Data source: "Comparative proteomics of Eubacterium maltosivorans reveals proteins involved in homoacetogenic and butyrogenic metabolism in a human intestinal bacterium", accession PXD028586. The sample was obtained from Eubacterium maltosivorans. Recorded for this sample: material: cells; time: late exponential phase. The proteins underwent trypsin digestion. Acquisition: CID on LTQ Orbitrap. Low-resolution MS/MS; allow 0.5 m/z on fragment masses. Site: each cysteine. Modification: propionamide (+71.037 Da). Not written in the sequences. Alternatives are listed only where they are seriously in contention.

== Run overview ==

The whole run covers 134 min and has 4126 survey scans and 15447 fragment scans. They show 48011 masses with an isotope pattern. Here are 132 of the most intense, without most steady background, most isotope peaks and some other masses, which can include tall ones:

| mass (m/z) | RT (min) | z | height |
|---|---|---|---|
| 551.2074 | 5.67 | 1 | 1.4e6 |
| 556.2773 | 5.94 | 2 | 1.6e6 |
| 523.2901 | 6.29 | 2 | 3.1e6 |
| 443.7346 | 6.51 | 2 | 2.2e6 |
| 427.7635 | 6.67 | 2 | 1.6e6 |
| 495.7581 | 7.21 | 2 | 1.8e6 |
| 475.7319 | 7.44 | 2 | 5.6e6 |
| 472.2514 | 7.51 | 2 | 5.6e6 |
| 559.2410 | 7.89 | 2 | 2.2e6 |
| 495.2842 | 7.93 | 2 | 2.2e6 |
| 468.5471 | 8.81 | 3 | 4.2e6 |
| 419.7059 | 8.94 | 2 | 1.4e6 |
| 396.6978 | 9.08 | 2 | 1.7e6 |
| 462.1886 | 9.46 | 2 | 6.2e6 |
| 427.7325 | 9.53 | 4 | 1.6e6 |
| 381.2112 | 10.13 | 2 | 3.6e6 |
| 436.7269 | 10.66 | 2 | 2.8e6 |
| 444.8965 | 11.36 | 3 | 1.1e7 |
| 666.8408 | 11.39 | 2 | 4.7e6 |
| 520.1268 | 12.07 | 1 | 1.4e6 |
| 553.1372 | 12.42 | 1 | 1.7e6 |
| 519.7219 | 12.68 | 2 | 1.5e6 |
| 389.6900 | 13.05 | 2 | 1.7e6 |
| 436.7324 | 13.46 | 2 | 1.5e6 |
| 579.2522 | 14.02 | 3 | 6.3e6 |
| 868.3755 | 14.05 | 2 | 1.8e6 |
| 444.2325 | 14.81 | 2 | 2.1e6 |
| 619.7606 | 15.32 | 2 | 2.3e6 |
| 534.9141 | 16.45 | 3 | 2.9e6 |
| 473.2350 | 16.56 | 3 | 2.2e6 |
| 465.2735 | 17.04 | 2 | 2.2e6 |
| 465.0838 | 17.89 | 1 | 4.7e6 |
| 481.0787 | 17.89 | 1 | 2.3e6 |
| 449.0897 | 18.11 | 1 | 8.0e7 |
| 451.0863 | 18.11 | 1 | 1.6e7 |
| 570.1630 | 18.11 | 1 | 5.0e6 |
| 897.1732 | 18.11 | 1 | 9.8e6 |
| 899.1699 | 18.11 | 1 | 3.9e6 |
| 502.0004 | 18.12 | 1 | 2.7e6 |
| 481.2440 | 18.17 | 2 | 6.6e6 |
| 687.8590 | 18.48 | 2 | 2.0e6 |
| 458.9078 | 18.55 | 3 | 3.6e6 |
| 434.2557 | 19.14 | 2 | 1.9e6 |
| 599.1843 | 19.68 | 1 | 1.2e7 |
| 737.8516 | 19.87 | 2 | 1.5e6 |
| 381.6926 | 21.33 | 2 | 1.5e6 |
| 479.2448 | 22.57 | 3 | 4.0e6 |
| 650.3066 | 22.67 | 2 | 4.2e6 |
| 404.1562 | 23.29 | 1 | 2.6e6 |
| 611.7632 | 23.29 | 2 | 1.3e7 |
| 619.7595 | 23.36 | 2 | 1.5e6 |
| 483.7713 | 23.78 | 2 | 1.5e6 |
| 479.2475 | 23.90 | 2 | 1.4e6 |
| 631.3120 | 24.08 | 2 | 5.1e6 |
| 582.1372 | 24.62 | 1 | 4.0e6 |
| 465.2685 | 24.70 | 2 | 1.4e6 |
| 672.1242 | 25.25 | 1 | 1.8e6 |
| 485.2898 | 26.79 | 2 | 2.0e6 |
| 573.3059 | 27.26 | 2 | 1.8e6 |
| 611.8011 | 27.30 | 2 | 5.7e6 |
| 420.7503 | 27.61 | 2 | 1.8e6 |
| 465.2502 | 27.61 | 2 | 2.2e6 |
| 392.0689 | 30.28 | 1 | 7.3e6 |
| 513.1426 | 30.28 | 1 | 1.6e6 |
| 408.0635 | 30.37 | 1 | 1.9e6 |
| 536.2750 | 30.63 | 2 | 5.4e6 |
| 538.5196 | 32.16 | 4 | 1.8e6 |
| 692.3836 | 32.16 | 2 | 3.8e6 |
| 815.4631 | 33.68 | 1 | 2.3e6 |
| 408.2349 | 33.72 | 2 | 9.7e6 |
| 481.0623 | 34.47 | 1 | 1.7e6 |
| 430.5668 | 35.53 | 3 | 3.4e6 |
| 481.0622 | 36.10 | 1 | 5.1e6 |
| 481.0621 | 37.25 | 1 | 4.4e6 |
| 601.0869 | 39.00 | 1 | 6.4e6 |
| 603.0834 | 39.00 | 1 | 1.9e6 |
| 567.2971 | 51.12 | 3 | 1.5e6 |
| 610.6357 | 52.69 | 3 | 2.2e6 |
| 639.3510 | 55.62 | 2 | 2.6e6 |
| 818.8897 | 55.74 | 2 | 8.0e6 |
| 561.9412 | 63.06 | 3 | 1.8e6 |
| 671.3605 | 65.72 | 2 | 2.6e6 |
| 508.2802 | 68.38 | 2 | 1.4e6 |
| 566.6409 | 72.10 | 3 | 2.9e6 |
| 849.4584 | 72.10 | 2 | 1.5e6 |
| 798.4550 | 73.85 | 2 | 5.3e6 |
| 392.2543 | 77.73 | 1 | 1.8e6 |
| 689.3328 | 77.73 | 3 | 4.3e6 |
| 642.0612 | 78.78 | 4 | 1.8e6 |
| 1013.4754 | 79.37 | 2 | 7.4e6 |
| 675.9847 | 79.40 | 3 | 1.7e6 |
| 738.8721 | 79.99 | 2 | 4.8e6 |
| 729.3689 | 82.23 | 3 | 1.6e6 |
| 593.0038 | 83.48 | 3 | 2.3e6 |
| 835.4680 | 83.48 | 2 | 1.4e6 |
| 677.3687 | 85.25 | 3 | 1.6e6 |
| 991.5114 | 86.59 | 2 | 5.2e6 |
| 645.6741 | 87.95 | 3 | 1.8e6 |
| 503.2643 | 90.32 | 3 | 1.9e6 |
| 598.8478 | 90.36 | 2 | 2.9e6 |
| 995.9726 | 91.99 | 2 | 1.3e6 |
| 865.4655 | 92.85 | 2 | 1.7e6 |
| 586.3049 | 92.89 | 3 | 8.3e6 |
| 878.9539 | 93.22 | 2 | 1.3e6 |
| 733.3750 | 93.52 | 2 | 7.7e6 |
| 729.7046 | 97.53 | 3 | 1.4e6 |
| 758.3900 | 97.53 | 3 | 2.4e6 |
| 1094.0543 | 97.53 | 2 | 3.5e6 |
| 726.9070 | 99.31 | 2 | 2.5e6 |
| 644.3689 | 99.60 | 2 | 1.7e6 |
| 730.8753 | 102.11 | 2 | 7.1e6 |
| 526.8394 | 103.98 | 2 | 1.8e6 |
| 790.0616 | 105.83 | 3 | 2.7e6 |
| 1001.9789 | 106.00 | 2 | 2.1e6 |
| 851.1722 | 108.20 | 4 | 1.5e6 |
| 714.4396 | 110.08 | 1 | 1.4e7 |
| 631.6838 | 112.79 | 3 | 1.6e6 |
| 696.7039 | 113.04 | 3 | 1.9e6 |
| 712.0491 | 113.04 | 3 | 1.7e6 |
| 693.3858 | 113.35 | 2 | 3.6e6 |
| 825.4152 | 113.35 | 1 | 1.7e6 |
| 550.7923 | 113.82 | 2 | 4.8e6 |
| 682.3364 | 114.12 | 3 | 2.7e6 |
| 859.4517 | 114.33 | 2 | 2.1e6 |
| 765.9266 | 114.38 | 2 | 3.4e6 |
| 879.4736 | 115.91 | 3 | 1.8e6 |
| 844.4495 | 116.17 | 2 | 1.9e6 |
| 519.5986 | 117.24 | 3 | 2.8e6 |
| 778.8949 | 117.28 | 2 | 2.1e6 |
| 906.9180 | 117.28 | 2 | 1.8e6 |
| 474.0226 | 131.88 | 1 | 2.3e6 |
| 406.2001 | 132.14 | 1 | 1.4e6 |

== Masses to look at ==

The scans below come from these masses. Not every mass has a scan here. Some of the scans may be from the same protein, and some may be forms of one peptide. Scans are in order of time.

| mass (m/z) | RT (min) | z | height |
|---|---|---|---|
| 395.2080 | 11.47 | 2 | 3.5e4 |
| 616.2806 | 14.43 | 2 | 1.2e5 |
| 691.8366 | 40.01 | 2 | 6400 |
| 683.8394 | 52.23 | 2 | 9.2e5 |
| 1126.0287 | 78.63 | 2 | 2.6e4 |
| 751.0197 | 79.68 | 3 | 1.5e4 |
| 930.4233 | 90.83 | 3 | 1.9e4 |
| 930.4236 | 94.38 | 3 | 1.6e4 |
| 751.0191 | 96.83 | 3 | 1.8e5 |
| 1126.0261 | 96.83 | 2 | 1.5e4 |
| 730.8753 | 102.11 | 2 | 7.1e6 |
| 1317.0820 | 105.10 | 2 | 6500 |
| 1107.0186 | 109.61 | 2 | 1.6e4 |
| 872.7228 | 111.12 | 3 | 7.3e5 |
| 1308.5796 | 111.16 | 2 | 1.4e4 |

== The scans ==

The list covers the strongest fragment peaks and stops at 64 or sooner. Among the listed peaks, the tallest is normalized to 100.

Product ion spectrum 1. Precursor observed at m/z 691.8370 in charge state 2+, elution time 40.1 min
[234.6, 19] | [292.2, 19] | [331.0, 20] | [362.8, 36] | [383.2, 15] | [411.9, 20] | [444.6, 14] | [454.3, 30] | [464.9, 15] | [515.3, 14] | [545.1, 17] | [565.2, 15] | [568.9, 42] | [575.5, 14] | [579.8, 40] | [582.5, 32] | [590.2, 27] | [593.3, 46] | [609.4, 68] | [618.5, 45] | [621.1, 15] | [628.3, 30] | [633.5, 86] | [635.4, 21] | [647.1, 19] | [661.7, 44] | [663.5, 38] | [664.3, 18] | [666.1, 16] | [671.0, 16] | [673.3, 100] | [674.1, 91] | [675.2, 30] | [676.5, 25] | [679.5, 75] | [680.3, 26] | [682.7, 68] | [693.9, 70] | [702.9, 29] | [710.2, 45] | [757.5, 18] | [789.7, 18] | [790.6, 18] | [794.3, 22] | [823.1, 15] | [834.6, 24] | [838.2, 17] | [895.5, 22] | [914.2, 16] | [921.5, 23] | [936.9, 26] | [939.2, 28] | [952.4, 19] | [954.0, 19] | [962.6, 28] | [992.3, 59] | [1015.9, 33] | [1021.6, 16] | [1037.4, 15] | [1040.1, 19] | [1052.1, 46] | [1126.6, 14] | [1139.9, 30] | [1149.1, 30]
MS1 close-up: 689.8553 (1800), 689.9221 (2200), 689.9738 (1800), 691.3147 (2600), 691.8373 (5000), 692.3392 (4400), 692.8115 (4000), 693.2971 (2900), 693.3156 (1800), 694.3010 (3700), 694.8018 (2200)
Likeliest peptide: SM[+15.9949]GVAMSSATLPSK (confidence 0.95)
Labelled peaks:
331.0 → y3 +PSK
545.1 → y5 +TL
702.9 → y7 +SA
992.3 → y10 +AMS
838.2 → b9
939.2 → b10 +T
1052.1 → b11 +L
682.7 → precursor-H2O²⁺

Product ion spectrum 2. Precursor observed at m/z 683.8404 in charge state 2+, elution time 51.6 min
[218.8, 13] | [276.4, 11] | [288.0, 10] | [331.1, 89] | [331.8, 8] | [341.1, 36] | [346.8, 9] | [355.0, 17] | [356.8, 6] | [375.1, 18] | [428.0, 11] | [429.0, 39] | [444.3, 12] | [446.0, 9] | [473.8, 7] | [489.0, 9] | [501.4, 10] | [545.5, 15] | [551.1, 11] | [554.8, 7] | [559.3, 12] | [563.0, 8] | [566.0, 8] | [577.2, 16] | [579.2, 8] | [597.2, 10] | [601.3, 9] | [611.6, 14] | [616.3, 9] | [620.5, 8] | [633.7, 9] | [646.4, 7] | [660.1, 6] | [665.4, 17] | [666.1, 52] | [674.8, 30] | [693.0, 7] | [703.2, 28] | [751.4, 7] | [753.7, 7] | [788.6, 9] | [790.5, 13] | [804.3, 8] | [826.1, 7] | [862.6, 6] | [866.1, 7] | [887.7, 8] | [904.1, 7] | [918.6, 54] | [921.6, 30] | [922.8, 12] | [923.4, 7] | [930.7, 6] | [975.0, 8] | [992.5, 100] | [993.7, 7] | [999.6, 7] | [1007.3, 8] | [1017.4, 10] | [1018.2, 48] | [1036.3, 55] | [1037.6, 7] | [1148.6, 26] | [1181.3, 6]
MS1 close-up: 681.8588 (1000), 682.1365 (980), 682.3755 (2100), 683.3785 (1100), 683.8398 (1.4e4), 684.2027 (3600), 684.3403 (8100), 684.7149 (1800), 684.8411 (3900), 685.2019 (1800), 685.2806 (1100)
Relative to scan 1, this peptide measures about 15.99 Da lighter. The peaks in common include that scan's y3, y7 and y10. Moved by the same mass: that scan's b10 to 923.4, b11 to 1036.3.
Likeliest peptide: SMGVAMSSATLPSK (confidence 0.99)
Labelled peaks:
331.1 → y3 +PSK
444.3 → y4 +L
616.3 → y6 +AT
703.2 → y7 +S
790.5 → y8 +S
921.6 → y9 +M
992.5 → y10 +A
1148.6 → y12 +GV
375.1 → b4
446.0 → b5 +A
577.2 → b6 +M
751.4 → b8 +SS
923.4 → b10 +AT
1036.3 → b11 +L
428.0 → b5-H2O
559.3 → b6-H2O
804.3 → b9-H2O
674.8 → precursor-H2O²⁺
922.8 → y9 M+1

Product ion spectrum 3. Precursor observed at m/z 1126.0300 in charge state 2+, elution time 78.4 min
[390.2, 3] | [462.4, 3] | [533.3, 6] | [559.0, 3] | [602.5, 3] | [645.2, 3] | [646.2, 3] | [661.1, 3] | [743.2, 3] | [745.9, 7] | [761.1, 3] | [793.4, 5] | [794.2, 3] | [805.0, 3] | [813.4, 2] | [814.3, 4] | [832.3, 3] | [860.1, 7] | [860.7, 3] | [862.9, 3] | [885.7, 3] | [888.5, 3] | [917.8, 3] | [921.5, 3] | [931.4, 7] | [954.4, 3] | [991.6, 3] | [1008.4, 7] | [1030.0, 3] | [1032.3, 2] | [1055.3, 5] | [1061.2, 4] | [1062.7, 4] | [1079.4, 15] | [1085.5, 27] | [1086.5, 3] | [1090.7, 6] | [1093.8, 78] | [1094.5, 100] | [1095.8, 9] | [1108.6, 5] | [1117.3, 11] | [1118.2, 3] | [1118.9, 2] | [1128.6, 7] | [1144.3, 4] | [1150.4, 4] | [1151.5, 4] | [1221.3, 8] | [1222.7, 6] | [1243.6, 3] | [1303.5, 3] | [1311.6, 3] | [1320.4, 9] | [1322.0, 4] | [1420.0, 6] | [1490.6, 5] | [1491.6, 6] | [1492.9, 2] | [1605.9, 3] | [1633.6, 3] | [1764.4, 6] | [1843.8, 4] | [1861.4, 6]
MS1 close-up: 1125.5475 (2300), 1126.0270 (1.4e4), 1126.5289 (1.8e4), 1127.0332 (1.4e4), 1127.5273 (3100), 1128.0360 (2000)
Likeliest peptide: AAM[+15.9949]GADLDAVVAAASKCNDNTR (confidence 0.99)
Labelled peaks:
793.4 → y6
921.5 → y7 +K
1008.4 → y8 +S
1079.4 → y9 +A
1150.4 → y10 +A
1221.3 → y11 +A
1320.4 → y12 +V
1490.6 → y14 +AV
745.9 → y14²⁺
860.1 → y16²⁺ +LD
1090.7 → y21²⁺
533.3 → b6
761.1 → b8 +LD
832.3 → b9 +A
931.4 → b10 +V
1243.6 → b14
1303.5 → y12-NH3
743.2 → b8-H2O
814.3 → b9-H2O
1843.8 → b19-H2O
794.2 → y6 M+1
1491.6 → y14 M+1

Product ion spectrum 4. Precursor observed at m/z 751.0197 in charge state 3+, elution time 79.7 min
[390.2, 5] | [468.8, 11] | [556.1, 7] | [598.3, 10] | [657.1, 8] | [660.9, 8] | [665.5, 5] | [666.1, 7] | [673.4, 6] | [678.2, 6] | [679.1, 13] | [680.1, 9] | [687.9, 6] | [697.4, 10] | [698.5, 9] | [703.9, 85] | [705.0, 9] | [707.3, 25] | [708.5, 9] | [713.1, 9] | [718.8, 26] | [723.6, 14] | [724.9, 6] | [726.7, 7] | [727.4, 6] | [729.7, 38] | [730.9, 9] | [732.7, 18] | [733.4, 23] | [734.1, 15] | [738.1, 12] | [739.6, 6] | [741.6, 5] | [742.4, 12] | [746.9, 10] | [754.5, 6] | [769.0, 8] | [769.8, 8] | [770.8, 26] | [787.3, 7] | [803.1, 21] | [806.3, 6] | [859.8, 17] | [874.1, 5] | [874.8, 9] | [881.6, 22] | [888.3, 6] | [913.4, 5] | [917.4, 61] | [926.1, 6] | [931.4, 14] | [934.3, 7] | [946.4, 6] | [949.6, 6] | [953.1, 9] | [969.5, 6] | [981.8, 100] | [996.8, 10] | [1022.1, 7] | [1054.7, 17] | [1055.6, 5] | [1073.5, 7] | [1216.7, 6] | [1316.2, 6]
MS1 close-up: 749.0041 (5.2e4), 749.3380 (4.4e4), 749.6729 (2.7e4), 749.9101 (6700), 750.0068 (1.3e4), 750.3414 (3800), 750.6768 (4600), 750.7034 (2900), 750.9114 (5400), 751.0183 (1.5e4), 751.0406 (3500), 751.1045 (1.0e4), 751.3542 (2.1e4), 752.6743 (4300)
Likeliest peptide: AAM[+15.9949]GADLDAVVAAASKCNDNTR (confidence 0.90)
Labelled peaks:
390.2 → y3 +NTR
660.9 → y12²⁺
859.8 → y16²⁺
917.4 → y17²⁺ +D
953.1 → y18²⁺ +A
981.8 → y19²⁺ +G
703.9 → y20³⁺ +M[+15.9949]
729.7 → b16²⁺
874.1 → b18²⁺ +CN
913.4 → b10-H2O
931.4 → b10 or b19²⁺

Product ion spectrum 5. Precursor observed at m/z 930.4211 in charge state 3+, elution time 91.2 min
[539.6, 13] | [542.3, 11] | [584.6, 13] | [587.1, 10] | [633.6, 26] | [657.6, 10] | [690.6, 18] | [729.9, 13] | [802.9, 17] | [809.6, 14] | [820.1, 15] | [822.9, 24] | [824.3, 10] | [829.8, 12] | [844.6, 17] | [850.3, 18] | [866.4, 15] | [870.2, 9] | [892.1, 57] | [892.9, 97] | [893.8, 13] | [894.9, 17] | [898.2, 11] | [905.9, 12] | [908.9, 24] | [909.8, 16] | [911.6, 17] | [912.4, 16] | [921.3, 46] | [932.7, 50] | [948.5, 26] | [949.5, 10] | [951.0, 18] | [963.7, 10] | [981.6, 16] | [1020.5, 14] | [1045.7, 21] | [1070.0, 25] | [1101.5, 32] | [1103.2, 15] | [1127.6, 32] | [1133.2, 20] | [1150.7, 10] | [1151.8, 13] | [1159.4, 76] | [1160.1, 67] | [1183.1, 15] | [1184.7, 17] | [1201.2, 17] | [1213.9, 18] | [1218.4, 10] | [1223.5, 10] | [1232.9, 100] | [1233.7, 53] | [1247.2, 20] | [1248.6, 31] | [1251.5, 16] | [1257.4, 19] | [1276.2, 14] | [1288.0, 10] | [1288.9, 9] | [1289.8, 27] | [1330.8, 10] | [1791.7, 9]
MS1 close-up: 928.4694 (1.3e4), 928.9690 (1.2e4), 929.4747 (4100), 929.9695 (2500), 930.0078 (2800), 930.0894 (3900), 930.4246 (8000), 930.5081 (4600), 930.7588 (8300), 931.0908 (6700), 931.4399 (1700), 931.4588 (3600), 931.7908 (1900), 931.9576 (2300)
Likeliest peptide: GGPIFDM[+15.9949]EDGDMEIGMGIHGEPGVRR as its M+1 isotope (confidence 0.90)
Labelled peaks:
1020.5 → y9
539.6 → y10²⁺ +G
820.1 → y15²⁺
905.9 → y17²⁺ +GD
963.7 → y18²⁺ +D
1101.5 → y20²⁺ +M[+15.9949]E
1159.4 → y21²⁺ +D
1232.9 → y22²⁺ +F
892.1 → y24³⁺ +PI
587.1 → b6
1103.2 → b21²⁺
1151.8 → b22²⁺ +P
1248.6 → y12-NH3
932.7 → b18-H2O²⁺

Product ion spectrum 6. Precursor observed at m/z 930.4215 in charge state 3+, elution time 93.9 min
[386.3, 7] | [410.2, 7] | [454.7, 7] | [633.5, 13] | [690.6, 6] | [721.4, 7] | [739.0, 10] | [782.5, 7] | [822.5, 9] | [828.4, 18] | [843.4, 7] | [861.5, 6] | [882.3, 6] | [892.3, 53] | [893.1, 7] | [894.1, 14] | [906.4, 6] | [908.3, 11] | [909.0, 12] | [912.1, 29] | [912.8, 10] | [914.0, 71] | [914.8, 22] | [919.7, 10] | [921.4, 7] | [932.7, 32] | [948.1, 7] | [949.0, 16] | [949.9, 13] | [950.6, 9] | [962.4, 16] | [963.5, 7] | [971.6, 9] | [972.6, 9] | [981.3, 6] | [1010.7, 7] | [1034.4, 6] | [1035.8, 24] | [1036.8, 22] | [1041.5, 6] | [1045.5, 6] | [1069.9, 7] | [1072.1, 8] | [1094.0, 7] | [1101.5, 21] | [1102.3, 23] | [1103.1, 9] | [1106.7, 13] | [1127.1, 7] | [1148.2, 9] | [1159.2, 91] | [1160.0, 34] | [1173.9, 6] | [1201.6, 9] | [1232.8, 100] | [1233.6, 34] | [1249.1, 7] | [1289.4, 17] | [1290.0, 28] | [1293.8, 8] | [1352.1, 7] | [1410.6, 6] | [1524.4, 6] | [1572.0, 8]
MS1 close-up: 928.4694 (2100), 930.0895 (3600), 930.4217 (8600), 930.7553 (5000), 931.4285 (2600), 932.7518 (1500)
Likeliest peptide: GGPIFDMEDGDM[+15.9949]EIGMGIHGEPGVRR as its M+1 isotope (confidence 0.85); alternatively GGPIFDMEDGDMEIGM[+15.9949]GIHGEPGVRR as its M+1 isotope (confidence 0.05)
Labelled peaks, taking the likeliest candidate:
633.5 → y12²⁺
828.4 → y15²⁺ +M[+15.9949]EI
914.0 → y17²⁺ +GD
971.6 → y18²⁺ +D
1035.8 → y19²⁺ +E
1101.5 → y20²⁺ +M
1159.2 → y21²⁺ +D
1232.8 → y22²⁺ +F
822.5 → y22³⁺
1289.4 → y23²⁺ +I
892.3 → y24³⁺ +P
962.4 → b9
1410.6 → b13
932.7 → b18-H2O²⁺
1094.0 → b21-H2O²⁺
963.5 → b9 M+1

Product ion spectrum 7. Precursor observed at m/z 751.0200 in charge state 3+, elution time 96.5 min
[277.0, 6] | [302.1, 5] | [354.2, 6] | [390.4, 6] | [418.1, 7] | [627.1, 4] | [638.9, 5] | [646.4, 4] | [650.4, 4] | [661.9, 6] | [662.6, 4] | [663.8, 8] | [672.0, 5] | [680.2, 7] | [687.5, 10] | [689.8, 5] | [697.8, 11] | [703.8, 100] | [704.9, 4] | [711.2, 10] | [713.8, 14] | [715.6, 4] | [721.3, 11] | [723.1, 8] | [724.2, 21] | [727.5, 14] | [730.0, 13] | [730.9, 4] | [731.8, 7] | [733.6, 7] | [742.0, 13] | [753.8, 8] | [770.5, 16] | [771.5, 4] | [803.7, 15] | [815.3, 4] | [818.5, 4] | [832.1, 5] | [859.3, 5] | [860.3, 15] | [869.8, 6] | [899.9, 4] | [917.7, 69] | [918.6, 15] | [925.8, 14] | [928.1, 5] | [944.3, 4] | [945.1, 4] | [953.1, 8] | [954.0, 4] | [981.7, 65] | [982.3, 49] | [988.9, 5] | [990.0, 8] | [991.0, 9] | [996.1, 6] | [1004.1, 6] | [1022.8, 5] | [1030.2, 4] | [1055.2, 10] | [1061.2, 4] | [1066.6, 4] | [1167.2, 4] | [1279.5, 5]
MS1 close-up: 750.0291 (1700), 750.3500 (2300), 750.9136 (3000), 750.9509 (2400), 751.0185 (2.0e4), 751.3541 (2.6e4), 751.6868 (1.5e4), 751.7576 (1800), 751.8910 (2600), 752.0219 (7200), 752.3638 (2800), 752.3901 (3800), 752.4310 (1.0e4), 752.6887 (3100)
The same precursor as scan 4, but 17 min later. Recurring here: that scan's b16²⁺, y17²⁺, y18²⁺, y19²⁺ and y20³⁺.
Likeliest peptide: AAM[+15.9949]GADLDAVVAAASKCNDNTR (confidence 0.99)
Labelled peaks:
803.7 → y15²⁺
860.3 → y16²⁺ +L
917.7 → y17²⁺ +D
953.1 → y18²⁺ +A
981.7 → y19²⁺ +G
1055.2 → y20²⁺ +M[+15.9949]
703.8 → y20³⁺
727.5 → y21³⁺ +A
418.1 → b5
646.4 → b7 +DL
730.0 → b16²⁺

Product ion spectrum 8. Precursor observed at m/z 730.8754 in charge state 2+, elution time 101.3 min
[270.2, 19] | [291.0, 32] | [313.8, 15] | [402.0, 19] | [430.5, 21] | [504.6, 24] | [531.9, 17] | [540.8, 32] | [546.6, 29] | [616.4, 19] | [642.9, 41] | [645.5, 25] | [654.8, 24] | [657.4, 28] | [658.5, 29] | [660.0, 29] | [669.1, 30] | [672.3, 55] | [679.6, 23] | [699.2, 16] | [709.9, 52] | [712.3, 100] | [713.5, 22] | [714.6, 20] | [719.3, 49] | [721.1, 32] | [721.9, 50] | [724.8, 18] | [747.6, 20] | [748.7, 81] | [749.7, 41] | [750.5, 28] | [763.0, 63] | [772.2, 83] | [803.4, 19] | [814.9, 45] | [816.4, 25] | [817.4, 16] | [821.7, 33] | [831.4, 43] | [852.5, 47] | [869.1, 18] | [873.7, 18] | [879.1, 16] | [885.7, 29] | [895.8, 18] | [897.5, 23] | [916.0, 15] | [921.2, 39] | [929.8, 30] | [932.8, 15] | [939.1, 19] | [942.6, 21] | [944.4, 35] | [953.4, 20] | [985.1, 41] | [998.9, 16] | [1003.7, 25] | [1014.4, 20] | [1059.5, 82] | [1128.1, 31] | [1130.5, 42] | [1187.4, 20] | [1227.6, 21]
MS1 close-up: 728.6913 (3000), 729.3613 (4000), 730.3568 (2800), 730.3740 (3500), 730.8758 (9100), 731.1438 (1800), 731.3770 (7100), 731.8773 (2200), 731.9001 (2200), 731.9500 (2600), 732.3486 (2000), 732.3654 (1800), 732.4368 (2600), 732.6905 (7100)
Likeliest peptide: AAMGADLDAVVAAASK (confidence 0.99)
Labelled peaks:
645.5 → y7
831.4 → y9 +DA
944.4 → y10 +L
1059.5 → y11 +D
1130.5 → y12 +A
1187.4 → y13 +G
660.0 → y14²⁺ +M
402.0 → b5
816.4 → b9
1014.4 → b11 +VV
1227.6 → b14 +AAA
699.2 → y8-NH3
897.5 → b10-H2O
721.9 → precursor-H2O²⁺
817.4 → b9 M+1

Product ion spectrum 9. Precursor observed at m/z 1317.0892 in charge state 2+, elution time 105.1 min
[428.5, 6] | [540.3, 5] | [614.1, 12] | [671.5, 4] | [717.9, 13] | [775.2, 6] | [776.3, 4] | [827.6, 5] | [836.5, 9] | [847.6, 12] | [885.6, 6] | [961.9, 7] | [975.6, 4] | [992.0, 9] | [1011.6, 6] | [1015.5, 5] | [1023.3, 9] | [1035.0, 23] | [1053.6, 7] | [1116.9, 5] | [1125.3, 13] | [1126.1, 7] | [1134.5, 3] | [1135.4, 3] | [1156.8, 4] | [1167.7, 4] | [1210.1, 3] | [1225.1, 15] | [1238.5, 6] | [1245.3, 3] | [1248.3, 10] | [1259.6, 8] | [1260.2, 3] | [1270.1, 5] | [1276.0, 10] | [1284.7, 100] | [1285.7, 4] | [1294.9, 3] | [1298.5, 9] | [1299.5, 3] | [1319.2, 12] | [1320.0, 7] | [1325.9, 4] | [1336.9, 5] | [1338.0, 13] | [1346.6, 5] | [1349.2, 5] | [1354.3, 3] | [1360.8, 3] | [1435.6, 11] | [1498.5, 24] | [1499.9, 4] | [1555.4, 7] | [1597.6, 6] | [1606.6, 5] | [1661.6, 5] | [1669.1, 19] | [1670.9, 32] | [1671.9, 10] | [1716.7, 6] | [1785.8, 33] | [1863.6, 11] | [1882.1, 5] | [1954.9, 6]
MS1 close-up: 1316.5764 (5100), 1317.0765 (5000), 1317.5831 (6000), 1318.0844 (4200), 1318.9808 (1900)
Likeliest peptide: GGPIFDMEDGDMEIGM[+15.9949]GIHGEPGVR as its M+1 isotope (confidence 0.90)
Labelled peaks:
614.1 → y6
1125.3 → y11
1238.5 → y12 +I
1498.5 → y14 +ME
1670.9 → y16 +GD
1785.8 → y17 +D
1023.3 → y19²⁺ +ME
1259.6 → y23²⁺
717.9 → b7
1134.5 → b11
1863.6 → b18-H2O
1135.4 → b11 M+1
1671.9 → y16 M+1

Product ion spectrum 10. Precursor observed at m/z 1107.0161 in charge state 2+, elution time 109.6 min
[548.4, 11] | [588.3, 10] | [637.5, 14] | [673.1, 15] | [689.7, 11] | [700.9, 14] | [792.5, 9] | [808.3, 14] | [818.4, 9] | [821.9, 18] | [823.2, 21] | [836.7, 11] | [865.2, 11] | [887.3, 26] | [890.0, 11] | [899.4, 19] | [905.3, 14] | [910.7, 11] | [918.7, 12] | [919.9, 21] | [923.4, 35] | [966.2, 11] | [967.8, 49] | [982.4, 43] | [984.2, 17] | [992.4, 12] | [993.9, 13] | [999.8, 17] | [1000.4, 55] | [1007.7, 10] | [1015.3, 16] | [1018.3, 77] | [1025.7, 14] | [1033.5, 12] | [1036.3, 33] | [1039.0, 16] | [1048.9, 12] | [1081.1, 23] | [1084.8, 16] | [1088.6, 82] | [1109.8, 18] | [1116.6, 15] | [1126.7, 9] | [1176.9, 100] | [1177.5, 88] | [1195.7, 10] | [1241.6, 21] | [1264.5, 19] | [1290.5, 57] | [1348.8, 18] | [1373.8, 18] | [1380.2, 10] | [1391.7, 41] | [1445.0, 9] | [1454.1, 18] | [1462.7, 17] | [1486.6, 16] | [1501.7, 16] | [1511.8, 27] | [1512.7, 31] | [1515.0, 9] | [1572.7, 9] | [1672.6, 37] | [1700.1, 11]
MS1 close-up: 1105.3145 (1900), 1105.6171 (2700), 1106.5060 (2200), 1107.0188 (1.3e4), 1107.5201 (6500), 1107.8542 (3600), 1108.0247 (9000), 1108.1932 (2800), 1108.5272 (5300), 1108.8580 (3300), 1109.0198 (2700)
Against scan 2, this peptide measures about 846.35 Da heavier. The peaks in common include that scan's b10 and b11. Moved by the same mass: scan 2's y3 to 1177.5 (y11 here), y4 to 1290.5 (y12 here).
Likeliest peptide: SMGVAMSSATLPSKGGPIFDME (confidence 0.99)
Labelled peaks:
808.3 → y7
865.2 → y8 +G
1177.5 → y11 +PSK
1290.5 → y12 +L
1391.7 → y13 +T
919.9 → y18²⁺
923.4 → b10
1036.3 → b11 +L
1348.8 → b14 +PSK
1672.6 → b18
967.8 → b20²⁺ +FD
905.3 → b10-H2O
1018.3 → b11-H2O
1462.7 → y14 or b16

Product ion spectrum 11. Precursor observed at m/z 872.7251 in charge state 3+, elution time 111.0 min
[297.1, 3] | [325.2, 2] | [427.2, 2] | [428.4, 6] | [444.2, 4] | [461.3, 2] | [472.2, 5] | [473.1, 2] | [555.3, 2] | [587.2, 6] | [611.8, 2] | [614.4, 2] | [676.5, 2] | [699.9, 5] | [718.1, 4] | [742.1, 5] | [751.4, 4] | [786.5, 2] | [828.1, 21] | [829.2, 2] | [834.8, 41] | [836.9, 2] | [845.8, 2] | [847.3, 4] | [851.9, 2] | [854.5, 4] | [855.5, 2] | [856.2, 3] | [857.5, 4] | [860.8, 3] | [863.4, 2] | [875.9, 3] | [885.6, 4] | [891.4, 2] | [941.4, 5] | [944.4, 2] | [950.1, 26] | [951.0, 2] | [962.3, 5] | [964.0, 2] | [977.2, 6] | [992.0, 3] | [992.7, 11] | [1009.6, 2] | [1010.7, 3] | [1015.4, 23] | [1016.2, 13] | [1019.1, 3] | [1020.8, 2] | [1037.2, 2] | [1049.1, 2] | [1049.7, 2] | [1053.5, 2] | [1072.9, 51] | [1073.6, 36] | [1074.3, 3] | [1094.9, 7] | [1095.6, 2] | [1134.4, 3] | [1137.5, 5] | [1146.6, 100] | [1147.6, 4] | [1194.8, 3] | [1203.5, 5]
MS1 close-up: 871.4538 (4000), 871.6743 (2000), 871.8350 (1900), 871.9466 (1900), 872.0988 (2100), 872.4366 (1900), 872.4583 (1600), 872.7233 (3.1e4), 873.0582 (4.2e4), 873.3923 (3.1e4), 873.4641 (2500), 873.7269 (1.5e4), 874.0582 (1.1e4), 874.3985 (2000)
Likeliest peptide: GGPIFDMEDGDMEIGMGIHGEPGVR (confidence 0.99)
Labelled peaks:
428.4 → y4
614.4 → y6 +GE
751.4 → y7 +H
611.8 → y12²⁺
828.1 → y16²⁺
885.6 → y17²⁺ +D
950.1 → y18²⁺ +E
1015.4 → y19²⁺ +M
1072.9 → y20²⁺ +D
1146.6 → y21²⁺ +F
834.8 → y23³⁺ +PI
325.2 → b4
472.2 → b5 +F
587.2 → b6 +D
847.3 → b8 +ME
962.3 → b9 +D
1134.4 → b11 +GD
944.4 → b9-H2O
992.7 → b19-H2O²⁺
473.1 → b5 M+1

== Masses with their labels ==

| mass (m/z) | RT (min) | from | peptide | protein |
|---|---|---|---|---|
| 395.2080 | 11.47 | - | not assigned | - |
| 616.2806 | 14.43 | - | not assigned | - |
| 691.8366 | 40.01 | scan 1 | SM[+15.9949]GVAMSSATLPSK | Dihydroxyacetone kinase subunit DhaK (A0A4P9CD33) |
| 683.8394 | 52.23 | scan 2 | SMGVAMSSATLPSK | Dihydroxyacetone kinase subunit DhaK (A0A4P9CD33) |
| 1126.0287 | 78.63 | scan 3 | AAM[+15.9949]GADLDAVVAAASKCNDNTR | Dihydroxyacetone kinase subunit DhaK (A0A4P9CD33) |
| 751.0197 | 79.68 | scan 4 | AAM[+15.9949]GADLDAVVAAASKCNDNTR | Dihydroxyacetone kinase subunit DhaK (A0A4P9CD33) |
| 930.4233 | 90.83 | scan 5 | GGPIFDM[+15.9949]EDGDMEIGMGIHGEPGVRR as its M+1 isotope | Dihydroxyacetone kinase subunit DhaK (A0A4P9CD33) |
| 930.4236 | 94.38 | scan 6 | GGPIFDMEDGDM[+15.9949]EIGMGIHGEPGVRR as its M+1 isotope (site uncertain) | Dihydroxyacetone kinase subunit DhaK (A0A4P9CD33) |
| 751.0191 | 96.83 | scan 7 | AAM[+15.9949]GADLDAVVAAASKCNDNTR | Dihydroxyacetone kinase subunit DhaK (A0A4P9CD33) |
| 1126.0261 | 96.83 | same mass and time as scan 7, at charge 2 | AAM[+15.9949]GADLDAVVAAASKCNDNTR | Dihydroxyacetone kinase subunit DhaK (A0A4P9CD33) |
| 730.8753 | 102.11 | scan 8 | AAMGADLDAVVAAASK | Dihydroxyacetone kinase subunit DhaK (A0A4P9CD33) |
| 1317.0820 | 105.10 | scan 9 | GGPIFDMEDGDMEIGM[+15.9949]GIHGEPGVR as its M+1 isotope | Dihydroxyacetone kinase subunit DhaK (A0A4P9CD33) |
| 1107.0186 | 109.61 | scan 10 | SMGVAMSSATLPSKGGPIFDME | Dihydroxyacetone kinase subunit DhaK (A0A4P9CD33) |
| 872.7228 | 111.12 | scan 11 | GGPIFDMEDGDMEIGMGIHGEPGVR | Dihydroxyacetone kinase subunit DhaK (A0A4P9CD33) |
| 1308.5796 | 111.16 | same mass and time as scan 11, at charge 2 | GGPIFDMEDGDMEIGMGIHGEPGVR | Dihydroxyacetone kinase subunit DhaK (A0A4P9CD33) |

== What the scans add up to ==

- Scans 1, 2, 3, 4, 5, 6, 7, 8, 9, 10 and 11: 6 peptides of Dihydroxyacetone kinase subunit DhaK (CPZ25_014550, A0A4P9CD33). These scans cover residues 168-229 of its 336 residues.